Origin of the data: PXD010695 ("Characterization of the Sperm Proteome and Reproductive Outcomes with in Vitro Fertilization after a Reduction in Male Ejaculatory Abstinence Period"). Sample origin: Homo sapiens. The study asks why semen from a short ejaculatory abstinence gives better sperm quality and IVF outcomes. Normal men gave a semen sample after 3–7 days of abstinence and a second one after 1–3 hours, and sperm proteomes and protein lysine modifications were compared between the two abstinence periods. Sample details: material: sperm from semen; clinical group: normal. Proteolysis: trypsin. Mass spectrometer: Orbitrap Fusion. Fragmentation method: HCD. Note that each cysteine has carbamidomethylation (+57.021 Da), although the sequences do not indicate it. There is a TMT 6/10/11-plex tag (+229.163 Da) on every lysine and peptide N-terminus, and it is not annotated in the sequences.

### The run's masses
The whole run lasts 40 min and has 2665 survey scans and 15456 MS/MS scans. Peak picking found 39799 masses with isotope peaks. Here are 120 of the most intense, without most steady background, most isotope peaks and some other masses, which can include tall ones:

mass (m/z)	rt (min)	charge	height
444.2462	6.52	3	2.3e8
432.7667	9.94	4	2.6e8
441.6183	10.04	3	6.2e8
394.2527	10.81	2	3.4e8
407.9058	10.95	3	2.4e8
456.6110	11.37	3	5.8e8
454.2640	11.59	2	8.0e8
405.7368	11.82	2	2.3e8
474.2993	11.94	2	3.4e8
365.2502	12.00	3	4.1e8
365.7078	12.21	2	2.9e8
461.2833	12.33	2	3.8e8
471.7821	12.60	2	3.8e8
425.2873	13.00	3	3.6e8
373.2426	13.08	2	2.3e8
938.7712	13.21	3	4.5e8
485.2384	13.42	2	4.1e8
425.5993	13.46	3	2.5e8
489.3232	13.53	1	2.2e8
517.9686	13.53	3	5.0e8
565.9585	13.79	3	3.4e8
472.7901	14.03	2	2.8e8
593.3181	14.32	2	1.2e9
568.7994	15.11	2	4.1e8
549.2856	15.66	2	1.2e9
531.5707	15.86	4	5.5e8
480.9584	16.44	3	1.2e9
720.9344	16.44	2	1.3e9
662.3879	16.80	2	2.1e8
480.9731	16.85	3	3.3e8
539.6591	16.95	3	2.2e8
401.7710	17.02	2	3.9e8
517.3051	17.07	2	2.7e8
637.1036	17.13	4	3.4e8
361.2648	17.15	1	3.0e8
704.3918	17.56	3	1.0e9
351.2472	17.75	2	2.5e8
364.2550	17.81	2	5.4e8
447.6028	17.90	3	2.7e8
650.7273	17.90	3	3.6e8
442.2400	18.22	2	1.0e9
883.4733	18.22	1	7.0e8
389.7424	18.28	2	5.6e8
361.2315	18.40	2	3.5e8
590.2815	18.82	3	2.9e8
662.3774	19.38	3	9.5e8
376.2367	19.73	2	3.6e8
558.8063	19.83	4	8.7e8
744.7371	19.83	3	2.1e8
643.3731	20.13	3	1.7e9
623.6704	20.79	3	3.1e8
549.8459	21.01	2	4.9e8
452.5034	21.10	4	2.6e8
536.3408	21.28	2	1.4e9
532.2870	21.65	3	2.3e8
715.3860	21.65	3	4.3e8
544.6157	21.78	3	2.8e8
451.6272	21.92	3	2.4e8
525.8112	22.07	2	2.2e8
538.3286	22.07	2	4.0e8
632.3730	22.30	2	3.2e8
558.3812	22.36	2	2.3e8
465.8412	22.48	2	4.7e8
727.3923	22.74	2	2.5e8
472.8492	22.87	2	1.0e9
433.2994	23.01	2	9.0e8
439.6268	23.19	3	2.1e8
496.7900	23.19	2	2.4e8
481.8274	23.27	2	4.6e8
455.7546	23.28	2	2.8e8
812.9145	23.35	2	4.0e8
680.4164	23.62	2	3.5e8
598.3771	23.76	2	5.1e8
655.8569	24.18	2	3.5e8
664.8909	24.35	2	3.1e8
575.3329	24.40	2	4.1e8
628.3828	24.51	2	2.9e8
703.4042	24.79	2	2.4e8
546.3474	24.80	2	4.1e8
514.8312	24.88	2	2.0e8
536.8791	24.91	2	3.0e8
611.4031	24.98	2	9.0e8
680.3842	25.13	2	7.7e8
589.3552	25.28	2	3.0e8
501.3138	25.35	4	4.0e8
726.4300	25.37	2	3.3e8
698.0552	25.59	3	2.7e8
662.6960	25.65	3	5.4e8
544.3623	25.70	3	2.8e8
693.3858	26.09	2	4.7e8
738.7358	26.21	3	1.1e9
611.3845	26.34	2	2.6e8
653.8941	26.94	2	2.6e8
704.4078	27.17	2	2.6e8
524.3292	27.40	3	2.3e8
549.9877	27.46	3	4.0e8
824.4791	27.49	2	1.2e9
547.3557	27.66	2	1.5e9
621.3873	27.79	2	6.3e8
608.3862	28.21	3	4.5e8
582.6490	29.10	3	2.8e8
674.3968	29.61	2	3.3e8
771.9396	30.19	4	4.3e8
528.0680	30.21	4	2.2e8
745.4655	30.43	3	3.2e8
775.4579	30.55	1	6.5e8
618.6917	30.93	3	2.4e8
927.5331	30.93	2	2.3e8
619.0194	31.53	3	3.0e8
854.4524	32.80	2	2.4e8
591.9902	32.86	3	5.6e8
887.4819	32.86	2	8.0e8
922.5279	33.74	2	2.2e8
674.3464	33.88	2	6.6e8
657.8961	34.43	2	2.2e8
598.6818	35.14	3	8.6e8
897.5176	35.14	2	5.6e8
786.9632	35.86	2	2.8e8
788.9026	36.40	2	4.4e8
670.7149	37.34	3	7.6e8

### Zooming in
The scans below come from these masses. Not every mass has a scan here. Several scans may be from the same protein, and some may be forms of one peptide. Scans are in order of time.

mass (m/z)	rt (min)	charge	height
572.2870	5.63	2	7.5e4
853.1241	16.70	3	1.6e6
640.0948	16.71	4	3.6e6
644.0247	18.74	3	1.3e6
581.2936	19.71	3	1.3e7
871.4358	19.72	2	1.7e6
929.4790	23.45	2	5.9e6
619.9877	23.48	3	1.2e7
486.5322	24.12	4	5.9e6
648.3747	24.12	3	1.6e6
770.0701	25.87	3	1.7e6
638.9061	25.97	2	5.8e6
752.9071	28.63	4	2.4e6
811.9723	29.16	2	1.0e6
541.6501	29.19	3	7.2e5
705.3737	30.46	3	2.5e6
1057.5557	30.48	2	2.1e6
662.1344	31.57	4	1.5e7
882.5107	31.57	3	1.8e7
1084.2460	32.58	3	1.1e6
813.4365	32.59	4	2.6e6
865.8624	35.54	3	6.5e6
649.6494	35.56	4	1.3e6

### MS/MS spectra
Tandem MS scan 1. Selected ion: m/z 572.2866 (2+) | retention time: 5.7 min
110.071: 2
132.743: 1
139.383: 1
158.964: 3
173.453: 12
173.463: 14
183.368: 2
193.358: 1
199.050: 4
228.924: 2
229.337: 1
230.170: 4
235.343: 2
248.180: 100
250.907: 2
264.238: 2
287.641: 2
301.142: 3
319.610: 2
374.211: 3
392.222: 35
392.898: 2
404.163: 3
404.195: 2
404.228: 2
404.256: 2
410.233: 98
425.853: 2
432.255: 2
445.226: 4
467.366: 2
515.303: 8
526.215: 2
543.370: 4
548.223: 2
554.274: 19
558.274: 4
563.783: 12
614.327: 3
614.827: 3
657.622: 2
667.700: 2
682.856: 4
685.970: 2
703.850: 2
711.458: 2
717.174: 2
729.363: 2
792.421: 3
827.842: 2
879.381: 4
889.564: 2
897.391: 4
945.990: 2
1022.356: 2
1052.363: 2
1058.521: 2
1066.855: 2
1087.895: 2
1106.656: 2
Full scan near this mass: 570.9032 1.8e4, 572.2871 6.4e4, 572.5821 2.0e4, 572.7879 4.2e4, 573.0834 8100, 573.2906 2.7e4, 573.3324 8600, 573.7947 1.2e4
Top candidate: no reliable match

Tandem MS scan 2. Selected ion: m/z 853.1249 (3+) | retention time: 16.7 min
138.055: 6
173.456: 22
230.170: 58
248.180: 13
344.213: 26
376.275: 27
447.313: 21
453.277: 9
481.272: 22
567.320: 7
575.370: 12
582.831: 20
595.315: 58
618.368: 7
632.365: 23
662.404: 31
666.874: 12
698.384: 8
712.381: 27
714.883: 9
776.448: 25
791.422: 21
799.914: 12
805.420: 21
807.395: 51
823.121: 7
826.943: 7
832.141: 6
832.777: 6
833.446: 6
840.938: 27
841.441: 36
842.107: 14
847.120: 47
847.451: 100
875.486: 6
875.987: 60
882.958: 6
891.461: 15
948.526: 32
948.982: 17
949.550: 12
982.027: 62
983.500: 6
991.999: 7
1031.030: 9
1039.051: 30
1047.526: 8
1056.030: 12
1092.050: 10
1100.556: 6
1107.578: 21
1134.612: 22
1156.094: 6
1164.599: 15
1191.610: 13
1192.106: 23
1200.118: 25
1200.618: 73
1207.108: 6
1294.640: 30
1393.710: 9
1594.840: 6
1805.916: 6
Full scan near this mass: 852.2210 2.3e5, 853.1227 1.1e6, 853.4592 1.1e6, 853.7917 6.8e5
Top candidate: NHNPDKVCWATNSQAK (confidence 0.99)
Peak assignments: 230.170: intact tag, 344.213: b1, 376.275: y1, 447.313: y2, 453.277: a2, 481.272: b2, 567.320: a3, 575.370: y3, 582.831: b6++, 595.315: b3, 632.365: b7++, 662.404: y4, 712.381: b8++, 776.448: y5, 805.420: b9++, 807.395: b5, 840.938: b10++, 841.441: b10++ isotope, 847.120: precursor-H2O+++, 847.451: precursor-NH3+++, 875.987: y11++, 891.461: b11++, 948.526: y7, 982.027: y13++, 991.999: b13++, 1039.051: y14++, 1056.030: b14++, 1107.578: y15++, 1134.612: y8, 1294.640: y9, 1393.710: y10

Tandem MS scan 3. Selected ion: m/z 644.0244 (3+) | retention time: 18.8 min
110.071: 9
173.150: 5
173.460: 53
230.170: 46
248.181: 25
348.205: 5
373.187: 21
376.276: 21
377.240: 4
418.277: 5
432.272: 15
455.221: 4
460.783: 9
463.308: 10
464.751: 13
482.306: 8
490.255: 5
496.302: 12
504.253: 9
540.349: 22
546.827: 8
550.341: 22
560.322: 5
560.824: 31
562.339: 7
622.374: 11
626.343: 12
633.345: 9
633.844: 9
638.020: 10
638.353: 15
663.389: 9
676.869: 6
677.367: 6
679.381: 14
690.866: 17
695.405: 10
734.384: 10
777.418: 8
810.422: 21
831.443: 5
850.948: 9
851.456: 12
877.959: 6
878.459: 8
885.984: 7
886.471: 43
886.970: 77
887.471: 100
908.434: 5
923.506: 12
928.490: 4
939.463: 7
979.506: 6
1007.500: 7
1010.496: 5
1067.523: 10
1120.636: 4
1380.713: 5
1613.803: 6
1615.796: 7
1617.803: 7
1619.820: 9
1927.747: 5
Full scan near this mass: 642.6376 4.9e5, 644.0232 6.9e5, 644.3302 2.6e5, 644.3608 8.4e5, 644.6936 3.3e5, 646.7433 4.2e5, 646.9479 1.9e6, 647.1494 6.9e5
Top candidate: FKEGAEMESSK (confidence 0.99)
Peak assignments: 230.170: intact tag, 376.276: y1, 377.240: b1, 432.272: b3++, 460.783: b4++, 463.308: y2, 496.302: b5++, 550.341: y3, 560.824: b6++, 626.343: b7++, 638.020: precursor-H2O+++, 638.353: precursor-NH3+++, 679.381: y4, 690.866: b8++, 734.384: b9++, 777.418: y10++, 810.422: y5, 939.463: y6, 1010.496: y7, 1067.523: y8, 1120.636: b6, 1380.713: b8

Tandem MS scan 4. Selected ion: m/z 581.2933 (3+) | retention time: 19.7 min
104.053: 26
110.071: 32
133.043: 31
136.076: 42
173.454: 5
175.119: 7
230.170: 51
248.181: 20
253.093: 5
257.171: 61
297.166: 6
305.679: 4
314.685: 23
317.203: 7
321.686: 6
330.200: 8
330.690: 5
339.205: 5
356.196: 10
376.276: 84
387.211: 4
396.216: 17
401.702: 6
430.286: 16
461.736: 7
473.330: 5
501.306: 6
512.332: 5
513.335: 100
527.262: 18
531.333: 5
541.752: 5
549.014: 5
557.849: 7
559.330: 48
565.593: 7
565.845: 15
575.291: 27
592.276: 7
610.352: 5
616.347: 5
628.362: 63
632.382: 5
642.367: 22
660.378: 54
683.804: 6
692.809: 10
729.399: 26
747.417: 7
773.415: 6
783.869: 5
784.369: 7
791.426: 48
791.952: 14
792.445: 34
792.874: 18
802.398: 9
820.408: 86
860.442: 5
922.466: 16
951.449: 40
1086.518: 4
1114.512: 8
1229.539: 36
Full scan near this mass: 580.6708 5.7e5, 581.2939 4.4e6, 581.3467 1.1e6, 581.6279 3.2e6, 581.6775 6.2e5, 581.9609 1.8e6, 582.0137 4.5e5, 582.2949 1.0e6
Top candidate: SLETCMYDHK (confidence 0.99)
Peak assignments: 104.053: imm. M, 110.071: imm. H, 133.043: imm. C(cam), 136.076: imm. Y, 230.170: intact tag, 253.093: internal-DH, 257.171: y2++, 305.679: y3-H2O++, 314.685: y3++, 317.203: b1, 376.276: y1, 387.211: y4-H2O++, 396.216: y4++, 430.286: b2, 461.736: y5++, 513.335: y2, 531.333: a3, 541.752: y6++, 559.330: b3, 575.291: precursor-H2O+++, 592.276: y7++, 610.352: y3-H2O, 628.362: y3, 632.382: a4, 642.367: b4-H2O, 660.378: b4, 683.804: b9++, 773.415: y4-H2O, 791.426: y4, 802.398: b5-H2O, 820.408: b5, 922.466: y5, 951.449: b6, 1086.518: a7, 1114.512: b7, 1229.539: b8

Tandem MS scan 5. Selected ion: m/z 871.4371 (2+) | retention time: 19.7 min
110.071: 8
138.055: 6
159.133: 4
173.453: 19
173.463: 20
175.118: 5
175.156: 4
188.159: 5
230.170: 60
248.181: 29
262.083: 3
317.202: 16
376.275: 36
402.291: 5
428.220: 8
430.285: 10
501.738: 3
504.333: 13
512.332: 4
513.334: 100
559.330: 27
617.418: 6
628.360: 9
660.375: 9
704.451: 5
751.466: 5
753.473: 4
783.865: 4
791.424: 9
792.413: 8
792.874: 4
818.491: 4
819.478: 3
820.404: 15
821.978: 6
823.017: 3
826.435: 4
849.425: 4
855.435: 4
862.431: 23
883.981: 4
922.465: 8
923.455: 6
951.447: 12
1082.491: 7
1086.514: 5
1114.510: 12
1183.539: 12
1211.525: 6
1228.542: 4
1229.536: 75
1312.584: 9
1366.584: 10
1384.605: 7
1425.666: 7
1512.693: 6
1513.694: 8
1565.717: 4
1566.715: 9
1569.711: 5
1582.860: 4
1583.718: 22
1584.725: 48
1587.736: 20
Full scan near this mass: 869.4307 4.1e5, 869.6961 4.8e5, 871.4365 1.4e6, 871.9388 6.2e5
The same neutral mass as scan 4, in a different charge state and at about the same time. Recurring here: scan 4's b6, b7, b8, y1, y2, y3, y4 and y5.
Top candidate: SLETCMYDHK (confidence 0.99)
Peak assignments: 110.071: imm. H, 230.170: intact tag, 262.083: internal-TC, 317.202: b1, 376.275: y1, 402.291: a2, 430.285: b2, 513.334: y2, 559.330: b3, 628.360: y3, 660.375: b4, 791.424: y4, 792.413: a5, 820.404: b5, 862.431: precursor-H2O++, 922.465: y5, 923.455: a6, 951.447: b6, 1082.491: y6, 1086.514: a7, 1114.510: b7, 1183.539: y7, 1211.525: b8-H2O, 1229.536: b8, 1312.584: y8, 1366.584: b9, 1425.666: y9

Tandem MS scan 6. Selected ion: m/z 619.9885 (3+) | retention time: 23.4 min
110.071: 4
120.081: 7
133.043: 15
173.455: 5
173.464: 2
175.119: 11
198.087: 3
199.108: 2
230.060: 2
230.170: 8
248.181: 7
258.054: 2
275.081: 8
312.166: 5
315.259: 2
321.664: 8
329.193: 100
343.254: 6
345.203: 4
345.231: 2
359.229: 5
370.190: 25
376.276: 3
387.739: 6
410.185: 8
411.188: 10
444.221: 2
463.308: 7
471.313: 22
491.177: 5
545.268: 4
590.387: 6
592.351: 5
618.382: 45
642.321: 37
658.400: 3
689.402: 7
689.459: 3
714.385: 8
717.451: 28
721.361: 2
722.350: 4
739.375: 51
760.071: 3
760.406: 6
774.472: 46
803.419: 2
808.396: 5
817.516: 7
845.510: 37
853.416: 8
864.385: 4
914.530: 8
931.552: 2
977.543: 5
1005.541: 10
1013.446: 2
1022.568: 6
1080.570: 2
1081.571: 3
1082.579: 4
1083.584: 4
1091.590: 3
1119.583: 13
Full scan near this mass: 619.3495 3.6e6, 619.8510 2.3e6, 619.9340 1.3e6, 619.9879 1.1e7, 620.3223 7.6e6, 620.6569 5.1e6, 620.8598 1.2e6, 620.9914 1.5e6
Top candidate: IQFVGACNPPTDPGR (confidence 0.99)
Peak assignments: 120.081: imm. F, 133.043: imm. C(cam), 175.119: y1, 199.108: internal-PT, 230.170: intact tag, 275.081: internal-CN, 312.166: y3-NH3, 315.259: a1, 321.664: y6++, 329.193: y3, 343.254: b1, 370.190: y7++, 411.188: internal-PPTD, 444.221: y4, 471.313: b2, 545.268: y5, 590.387: a3, 618.382: b3, 642.321: y6, 689.459: a4, 717.451: b4, 721.361: y7-H2O, 722.350: y7-NH3, 739.375: y7, 774.472: b5, 817.516: a6, 845.510: b6, 853.416: y8, 977.543: a7, 1005.541: b7, 1013.446: y9, 1091.590: a8, 1119.583: b8

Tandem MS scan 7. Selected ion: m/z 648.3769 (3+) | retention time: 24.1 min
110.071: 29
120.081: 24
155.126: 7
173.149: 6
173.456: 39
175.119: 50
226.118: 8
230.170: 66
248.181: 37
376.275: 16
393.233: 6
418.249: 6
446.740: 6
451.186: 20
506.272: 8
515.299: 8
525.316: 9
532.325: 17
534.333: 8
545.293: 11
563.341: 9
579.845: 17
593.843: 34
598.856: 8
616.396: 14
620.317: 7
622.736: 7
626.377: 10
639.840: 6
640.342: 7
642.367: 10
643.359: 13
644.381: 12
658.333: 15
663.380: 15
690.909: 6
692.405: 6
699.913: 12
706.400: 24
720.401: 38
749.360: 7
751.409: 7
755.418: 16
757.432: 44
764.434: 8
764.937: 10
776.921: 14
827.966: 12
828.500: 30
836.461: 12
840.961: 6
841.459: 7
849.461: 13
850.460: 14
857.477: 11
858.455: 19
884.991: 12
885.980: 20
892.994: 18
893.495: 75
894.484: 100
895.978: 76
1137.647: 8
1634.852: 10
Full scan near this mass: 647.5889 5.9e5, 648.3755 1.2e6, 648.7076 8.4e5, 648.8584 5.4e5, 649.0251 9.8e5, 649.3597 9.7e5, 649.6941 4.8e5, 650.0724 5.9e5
Top candidate: WEFKHPQPFLR (confidence 0.99)
Peak assignments: 110.071: imm. H, 120.081: imm. F, 175.119: y1, 230.170: intact tag, 418.249: y3-NH3, 515.299: y4-NH3, 525.316: b4++, 532.325: y4, 545.293: b2, 593.843: b5++, 626.377: y8++, 642.367: b6++, 643.359: y5-NH3, 699.913: y9++, 706.400: b7++, 755.418: y10-H2O++, 757.432: y6, 764.434: y10++, 764.937: y10++ isotope, 884.991: b10++, 894.484: y7

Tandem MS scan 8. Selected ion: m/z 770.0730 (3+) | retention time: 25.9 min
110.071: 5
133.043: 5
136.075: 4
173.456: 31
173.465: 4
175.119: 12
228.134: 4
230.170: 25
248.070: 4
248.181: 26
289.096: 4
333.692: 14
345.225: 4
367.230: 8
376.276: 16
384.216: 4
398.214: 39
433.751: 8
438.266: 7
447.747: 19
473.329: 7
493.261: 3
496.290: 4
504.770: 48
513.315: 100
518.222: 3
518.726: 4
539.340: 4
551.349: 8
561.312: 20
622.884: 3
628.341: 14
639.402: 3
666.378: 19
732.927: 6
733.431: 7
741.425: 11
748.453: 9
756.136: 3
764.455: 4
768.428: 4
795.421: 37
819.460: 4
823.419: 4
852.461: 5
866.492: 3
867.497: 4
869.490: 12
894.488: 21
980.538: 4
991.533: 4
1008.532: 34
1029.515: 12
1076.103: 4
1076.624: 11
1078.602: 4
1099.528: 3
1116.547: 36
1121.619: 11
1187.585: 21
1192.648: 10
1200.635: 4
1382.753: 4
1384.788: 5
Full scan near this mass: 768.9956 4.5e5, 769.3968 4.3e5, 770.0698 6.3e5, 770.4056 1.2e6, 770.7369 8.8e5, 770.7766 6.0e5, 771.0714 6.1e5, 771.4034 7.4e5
Top candidate: HALDEVNLASCQLDPAGLR (confidence 0.99)
Peak assignments: 110.071: imm. H, 133.043: imm. C(cam), 175.119: y1, 228.134: internal-NL, 230.170: intact tag, 248.070: internal-SC, 289.096: internal-CQ, 333.692: b4++, 345.225: y3, 367.230: b1, 398.214: b5++, 438.266: b2, 447.747: b6++, 496.290: y5-NH3, 504.770: b7++, 513.315: y5, 551.349: b3, 561.312: b8++, 628.341: y6, 666.378: b4, 741.425: y7, 795.421: b5, 852.461: y8-NH3, 866.492: a6, 869.490: y8, 894.488: b6, 980.538: a7, 1008.532: b7, 1029.515: y9, 1099.528: y10-NH3, 1116.547: y10, 1121.619: b8, 1187.585: y11, 1192.648: b9

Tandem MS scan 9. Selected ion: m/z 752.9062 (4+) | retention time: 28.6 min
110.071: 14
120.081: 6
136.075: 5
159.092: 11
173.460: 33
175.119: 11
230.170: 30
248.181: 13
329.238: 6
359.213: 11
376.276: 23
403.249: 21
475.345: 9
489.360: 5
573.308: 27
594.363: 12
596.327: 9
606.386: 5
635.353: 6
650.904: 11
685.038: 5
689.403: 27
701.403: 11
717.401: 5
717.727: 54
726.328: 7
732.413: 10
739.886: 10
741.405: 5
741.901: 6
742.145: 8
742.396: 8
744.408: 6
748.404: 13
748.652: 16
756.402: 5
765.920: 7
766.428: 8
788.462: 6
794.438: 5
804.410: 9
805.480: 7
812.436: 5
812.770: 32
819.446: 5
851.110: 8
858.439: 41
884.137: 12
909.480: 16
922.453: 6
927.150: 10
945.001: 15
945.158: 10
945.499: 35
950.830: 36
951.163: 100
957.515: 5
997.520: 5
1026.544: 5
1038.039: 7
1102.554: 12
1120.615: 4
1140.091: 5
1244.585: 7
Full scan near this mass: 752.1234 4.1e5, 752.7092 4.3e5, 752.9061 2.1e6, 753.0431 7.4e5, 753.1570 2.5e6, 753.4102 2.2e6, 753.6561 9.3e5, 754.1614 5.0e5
Top candidate: EVDGLDVSKEGTEAWEAAMKR (confidence 0.99)
Peak assignments: 159.092: imm. W, 175.119: y1, 230.170: intact tag, 359.213: b1, 403.249: y5++, 573.308: b3, 596.327: y8++, 701.403: b9++, 717.727: y15+++, 739.886: y11++, 748.404: precursor-H2O++++, 748.652: precursor-NH3++++, 765.920: b10++, 766.428: b10++ isotope, 788.462: y5-NH3, 794.438: b11++, 804.410: y12++, 805.480: y5, 812.770: y18+++, 851.110: y19+++, 858.439: b6, 884.137: y20+++, 909.480: b13++, 945.001: b14++, 945.499: b20+++, 957.515: b7, 1026.544: y14++, 1038.039: b15++, 1102.554: b16++, 1120.615: y7

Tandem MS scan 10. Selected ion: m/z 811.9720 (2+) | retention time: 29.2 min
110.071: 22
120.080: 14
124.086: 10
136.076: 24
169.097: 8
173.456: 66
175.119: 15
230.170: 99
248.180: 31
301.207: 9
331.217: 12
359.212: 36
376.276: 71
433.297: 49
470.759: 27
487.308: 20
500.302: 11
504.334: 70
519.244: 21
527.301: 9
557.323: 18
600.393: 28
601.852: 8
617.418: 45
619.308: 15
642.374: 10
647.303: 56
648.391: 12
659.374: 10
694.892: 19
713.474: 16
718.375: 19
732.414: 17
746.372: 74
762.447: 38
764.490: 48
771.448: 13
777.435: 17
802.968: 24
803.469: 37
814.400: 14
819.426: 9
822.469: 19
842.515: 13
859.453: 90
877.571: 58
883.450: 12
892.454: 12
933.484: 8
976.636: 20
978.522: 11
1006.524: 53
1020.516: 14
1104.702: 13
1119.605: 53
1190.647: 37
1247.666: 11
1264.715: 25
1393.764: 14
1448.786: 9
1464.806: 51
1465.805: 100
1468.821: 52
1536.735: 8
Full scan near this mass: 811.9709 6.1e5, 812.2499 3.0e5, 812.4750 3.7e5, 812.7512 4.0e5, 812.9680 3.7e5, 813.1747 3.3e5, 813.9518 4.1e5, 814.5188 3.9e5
Top candidate: ECQVLFLAGK (confidence 0.99)
Peak assignments: 120.080: imm. F, 230.170: intact tag, 331.217: a1, 359.212: b1, 376.276: y1, 433.297: y2, 487.308: y3-NH3, 504.334: y3, 519.244: b2, 600.393: y4-NH3, 617.418: y4, 619.308: a3, 647.303: b3, 718.375: a4, 746.372: b4, 764.490: y5, 802.968: precursor-H2O++, 803.469: precursor-H2O++ isotope, 859.453: b5, 877.571: y6, 976.636: y7, 978.522: a6, 1006.524: b6, 1104.702: y8, 1119.605: b7, 1190.647: b8, 1247.666: b9, 1264.715: y9

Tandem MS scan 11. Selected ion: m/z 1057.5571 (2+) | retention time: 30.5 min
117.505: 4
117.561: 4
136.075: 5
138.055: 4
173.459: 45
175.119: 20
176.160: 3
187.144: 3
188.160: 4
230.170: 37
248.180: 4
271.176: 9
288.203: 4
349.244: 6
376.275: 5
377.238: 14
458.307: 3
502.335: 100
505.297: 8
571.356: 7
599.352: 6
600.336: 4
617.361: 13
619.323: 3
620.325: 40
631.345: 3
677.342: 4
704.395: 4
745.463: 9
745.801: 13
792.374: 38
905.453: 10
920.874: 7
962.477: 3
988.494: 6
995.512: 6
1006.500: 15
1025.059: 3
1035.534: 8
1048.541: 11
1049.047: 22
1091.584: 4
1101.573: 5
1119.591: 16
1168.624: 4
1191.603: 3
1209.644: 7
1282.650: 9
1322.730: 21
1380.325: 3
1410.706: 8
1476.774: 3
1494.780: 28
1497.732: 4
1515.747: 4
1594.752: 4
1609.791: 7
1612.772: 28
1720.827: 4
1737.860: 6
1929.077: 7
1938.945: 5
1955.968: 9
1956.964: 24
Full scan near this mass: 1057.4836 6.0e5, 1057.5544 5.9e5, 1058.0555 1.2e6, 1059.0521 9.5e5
Top candidate: FQDGDLTLYQSN[+0.9840]TILR (confidence 0.99)
Peak assignments: 136.075: imm. Y, 175.119: y1, 230.170: intact tag, 271.176: y2-NH3, 288.203: y2, 349.244: a1, 377.238: b1, 502.335: y4, 505.297: b2, 599.352: y5-H2O, 600.336: y5-NH3, 617.361: y5, 620.325: b3, 677.342: b4, 704.395: y6, 792.374: b5, 905.453: b6, 988.494: b7-H2O, 995.512: y8, 1006.500: b7, 1048.541: precursor-H2O++, 1049.047: precursor-NH3++, 1091.584: y9-NH3, 1101.573: b8-H2O, 1119.591: b8, 1209.644: y10, 1282.650: b9, 1322.730: y11, 1410.706: b10, 1476.774: y13-H2O, 1494.780: y13, 1497.732: b11, 1594.752: b12-H2O, 1609.791: y14, 1612.772: b12, 1720.827: y15-NH3, 1737.860: y15

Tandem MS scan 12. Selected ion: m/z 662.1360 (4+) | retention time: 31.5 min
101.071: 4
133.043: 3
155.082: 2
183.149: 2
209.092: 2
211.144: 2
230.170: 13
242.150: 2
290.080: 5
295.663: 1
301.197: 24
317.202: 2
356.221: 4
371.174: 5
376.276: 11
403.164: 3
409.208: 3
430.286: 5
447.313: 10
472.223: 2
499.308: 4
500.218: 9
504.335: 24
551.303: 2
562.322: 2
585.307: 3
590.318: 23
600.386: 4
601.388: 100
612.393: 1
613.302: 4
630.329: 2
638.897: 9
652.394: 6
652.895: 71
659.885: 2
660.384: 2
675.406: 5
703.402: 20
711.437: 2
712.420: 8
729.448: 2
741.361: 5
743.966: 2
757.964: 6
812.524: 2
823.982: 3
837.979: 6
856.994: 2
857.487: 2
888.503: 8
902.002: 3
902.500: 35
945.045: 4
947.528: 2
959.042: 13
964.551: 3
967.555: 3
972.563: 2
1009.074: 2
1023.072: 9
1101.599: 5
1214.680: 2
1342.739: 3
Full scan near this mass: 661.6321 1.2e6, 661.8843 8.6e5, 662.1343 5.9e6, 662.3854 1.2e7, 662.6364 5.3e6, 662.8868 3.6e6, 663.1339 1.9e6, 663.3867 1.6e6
Top candidate: SLCIPFKPLCELQPGAK (confidence 0.99)
Peak assignments: 101.071: imm. Q, 133.043: imm. C(cam), 155.082: internal-PG, 183.149: internal-IP-CO, 211.144: internal-IP, 230.170: intact tag, 242.150: internal-LQ, 290.080: internal-CE, 301.197: y4++, 317.202: b1, 371.174: internal-CIP, 376.276: y1, 403.164: internal-LCE, 430.286: b2, 447.313: y2, 500.218: internal-PLCE, 504.335: y3, 562.322: a3, 590.318: b3, 601.388: y4, 613.302: internal-PLCEL, 652.895: b7++, 675.406: a4, 703.402: b4, 712.420: y5-NH3, 729.448: y5, 741.361: internal-PLCELQ, 757.964: b9++, 812.524: internal-PFKPL, 837.979: b10++, 902.500: b11++, 947.528: b6, 959.042: b12++, 1023.072: b13++

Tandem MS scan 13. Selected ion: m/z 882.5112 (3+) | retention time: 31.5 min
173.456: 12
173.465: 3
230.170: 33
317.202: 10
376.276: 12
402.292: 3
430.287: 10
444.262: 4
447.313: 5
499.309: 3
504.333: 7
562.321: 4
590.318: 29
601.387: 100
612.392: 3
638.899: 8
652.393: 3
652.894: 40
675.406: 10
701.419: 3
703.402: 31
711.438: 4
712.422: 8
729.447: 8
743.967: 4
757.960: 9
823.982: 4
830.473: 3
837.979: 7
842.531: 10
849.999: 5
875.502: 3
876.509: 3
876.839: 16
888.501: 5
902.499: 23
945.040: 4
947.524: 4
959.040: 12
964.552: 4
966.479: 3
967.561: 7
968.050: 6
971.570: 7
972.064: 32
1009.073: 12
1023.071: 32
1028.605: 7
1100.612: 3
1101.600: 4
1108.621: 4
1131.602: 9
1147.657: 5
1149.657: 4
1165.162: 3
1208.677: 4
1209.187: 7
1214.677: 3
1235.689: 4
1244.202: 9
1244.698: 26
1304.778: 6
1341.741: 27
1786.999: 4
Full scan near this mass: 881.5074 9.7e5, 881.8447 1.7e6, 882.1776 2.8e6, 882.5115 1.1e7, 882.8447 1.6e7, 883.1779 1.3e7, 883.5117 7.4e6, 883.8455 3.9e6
Same neutral mass as scan 12, at another charge and at about the same time. The peaks in common include that scan's b11++, b12++, b13++, y1, y2, y3, y4 and y5.
Top candidate: SLCIPFKPLCELQPGAK (confidence 0.99)
Peak assignments: 230.170: intact tag, 317.202: b1, 376.276: y1, 402.292: a2, 430.287: b2, 447.313: y2, 504.333: y3, 562.321: a3, 590.318: b3, 601.387: y4, 652.894: b7++, 675.406: a4, 701.419: b8++, 703.402: b4, 712.422: y5-NH3, 729.447: y5, 757.960: b9++, 837.979: b10++, 842.531: y6, 849.999: y11++, 876.509: precursor-H2O+++, 876.839: precursor-NH3+++, 902.499: b11++, 947.524: b6, 959.040: b12++, 971.570: y7, 972.064: y13++, 1023.071: b13++, 1028.605: y14++, 1108.621: y15++, 1131.602: y8, 1165.162: y16++, 1244.698: y9, 1304.778: b7, 1341.741: y10

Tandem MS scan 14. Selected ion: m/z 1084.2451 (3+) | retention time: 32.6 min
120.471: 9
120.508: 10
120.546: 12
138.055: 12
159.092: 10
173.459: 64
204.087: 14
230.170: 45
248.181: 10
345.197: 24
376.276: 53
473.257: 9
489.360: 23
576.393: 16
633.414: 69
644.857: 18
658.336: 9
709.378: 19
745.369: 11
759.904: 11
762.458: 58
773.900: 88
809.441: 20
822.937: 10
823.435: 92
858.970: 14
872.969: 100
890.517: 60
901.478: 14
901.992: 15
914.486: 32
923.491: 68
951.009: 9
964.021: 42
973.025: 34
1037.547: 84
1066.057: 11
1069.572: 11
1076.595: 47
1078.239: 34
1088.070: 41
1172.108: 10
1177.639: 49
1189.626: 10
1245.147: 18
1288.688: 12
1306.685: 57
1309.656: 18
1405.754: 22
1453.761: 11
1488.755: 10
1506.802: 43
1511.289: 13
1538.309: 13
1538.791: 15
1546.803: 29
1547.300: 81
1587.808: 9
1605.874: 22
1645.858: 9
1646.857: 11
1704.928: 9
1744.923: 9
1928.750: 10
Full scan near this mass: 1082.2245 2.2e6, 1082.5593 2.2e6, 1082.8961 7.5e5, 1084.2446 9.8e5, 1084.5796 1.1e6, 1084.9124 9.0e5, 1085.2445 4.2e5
Top candidate: DQGQSWKEEVVTVETWQEGSLK (confidence 0.99)
Peak assignments: 159.092: imm. W, 230.170: intact tag, 345.197: b1, 376.276: y1, 473.257: b2, 489.360: y2, 576.393: y3, 633.414: y4, 644.857: b7++, 658.336: b4, 709.378: b8++, 745.369: b5, 762.458: y5, 773.900: b9++, 823.435: b10++, 872.969: b11++, 890.517: y6, 914.486: b12-H2O++, 923.491: b12++, 964.021: b13-H2O++, 973.025: b13++, 1037.547: b14++, 1076.595: y7, 1078.239: precursor-H2O+++, 1088.070: b15++, 1172.108: b16-H2O++, 1177.639: y8, 1245.147: b17++, 1306.685: y9, 1309.656: b18++, 1405.754: y10, 1453.761: y21++, 1506.802: y11, 1546.803: b9, 1605.874: y12, 1645.858: b10, 1646.857: b10 isotope, 1704.928: y13, 1744.923: b11

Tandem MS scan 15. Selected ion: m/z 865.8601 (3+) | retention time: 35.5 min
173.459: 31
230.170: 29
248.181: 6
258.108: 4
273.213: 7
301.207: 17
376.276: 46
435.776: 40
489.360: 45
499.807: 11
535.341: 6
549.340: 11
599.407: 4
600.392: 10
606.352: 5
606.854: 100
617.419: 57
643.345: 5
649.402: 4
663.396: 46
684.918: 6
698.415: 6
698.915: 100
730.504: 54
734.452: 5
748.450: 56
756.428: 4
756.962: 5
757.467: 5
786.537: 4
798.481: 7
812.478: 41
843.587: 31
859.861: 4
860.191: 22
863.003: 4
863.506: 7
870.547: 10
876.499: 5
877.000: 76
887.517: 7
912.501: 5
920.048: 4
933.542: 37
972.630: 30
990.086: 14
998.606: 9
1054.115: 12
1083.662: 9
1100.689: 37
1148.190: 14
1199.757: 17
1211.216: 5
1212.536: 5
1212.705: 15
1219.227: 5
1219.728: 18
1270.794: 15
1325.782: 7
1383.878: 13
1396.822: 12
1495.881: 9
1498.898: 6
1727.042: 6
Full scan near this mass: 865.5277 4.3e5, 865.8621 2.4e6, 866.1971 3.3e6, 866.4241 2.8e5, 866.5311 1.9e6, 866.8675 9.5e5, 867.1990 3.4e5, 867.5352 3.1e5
Top candidate: APKDQVDIAVQELLQLK (confidence 0.99)
Peak assignments: 230.170: intact tag, 258.108: internal-QE, 273.213: a1, 301.207: b1, 376.276: y1, 435.776: b4++, 489.360: y2, 499.807: b5++, 549.340: b6++, 599.407: y3-H2O, 606.854: b7++, 617.419: y3, 663.396: b8++, 698.915: b9++, 730.504: y4, 748.450: b10++, 812.478: b11++, 843.587: y5, 859.861: precursor-H2O+++, 860.191: precursor-NH3+++, 870.547: b4, 877.000: b12++, 912.501: internal-PKDQVD, 933.542: b13++, 972.630: y6, 990.086: b14++, 998.606: b5, 1054.115: b15++, 1083.662: y7-NH3, 1100.689: y7, 1148.190: y16++, 1199.757: y8, 1212.705: b7, 1270.794: y9, 1325.782: b8, 1383.878: y10, 1396.822: b9, 1495.881: b10, 1498.898: y11

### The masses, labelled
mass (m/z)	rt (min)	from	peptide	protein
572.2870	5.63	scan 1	unassigned	-
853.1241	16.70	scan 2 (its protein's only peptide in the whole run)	NHNPDKVCWATNSQAK	FAM24A (rests on one peptide)
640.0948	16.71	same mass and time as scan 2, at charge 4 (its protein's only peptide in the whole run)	NHNPDKVCWATNSQAK	FAM24A (rests on one peptide)
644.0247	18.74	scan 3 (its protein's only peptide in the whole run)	FKEGAEMESSK	SIL1 (rests on one peptide)
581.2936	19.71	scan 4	SLETCMYDHK	DYNC1H1
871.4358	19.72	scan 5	SLETCMYDHK	DYNC1H1
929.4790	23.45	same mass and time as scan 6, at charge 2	IQFVGACNPPTDPGR	DYNC1H1
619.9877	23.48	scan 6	IQFVGACNPPTDPGR	DYNC1H1
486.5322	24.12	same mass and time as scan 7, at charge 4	WEFKHPQPFLR	EPRS1
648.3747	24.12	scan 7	WEFKHPQPFLR	EPRS1
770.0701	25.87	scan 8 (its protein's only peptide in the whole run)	HALDEVNLASCQLDPAGLR	NLRX1 (rests on one peptide)
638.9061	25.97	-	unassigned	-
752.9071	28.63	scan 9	EVDGLDVSKEGTEAWEAAMKR	DYNC1H1
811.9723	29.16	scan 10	ECQVLFLAGK	UBR2
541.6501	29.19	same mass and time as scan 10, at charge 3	ECQVLFLAGK	UBR2
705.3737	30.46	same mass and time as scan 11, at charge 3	FQDGDLTLYQSN[+0.9840]TILR	GSTP1
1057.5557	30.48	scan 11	FQDGDLTLYQSN[+0.9840]TILR	GSTP1
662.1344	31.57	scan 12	SLCIPFKPLCELQPGAK	EPRS1
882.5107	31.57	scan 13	SLCIPFKPLCELQPGAK	EPRS1
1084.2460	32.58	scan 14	DQGQSWKEEVVTVETWQEGSLK	GSTP1
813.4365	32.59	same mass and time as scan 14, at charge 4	DQGQSWKEEVVTVETWQEGSLK	GSTP1
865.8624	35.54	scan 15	APKDQVDIAVQELLQLK	EPRS1
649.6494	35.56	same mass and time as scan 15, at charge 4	APKDQVDIAVQELLQLK	EPRS1

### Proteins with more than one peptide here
- Scans 4, 5, 6 and 9: 3 peptides of Cytoplasmic dynein 1 heavy chain 1 (DYNC1H1, Q14204). These scans cover residues 532-552, 863-872 and 2706-2720 of its 4646 residues.
- Scans 7, 12, 13 and 15: 3 peptides of Bifunctional glutamate/proline--tRNA ligase (EPRS1, P07814). These scans cover residues 923-939, 1153-1163 and 1478-1494 of its 1512 residues.
- Scans 11 and 14: 2 peptides of Glutathione S-transferase P (GSTP1, P09211). These scans cover residues 24-45 and 56-71 of its 210 residues.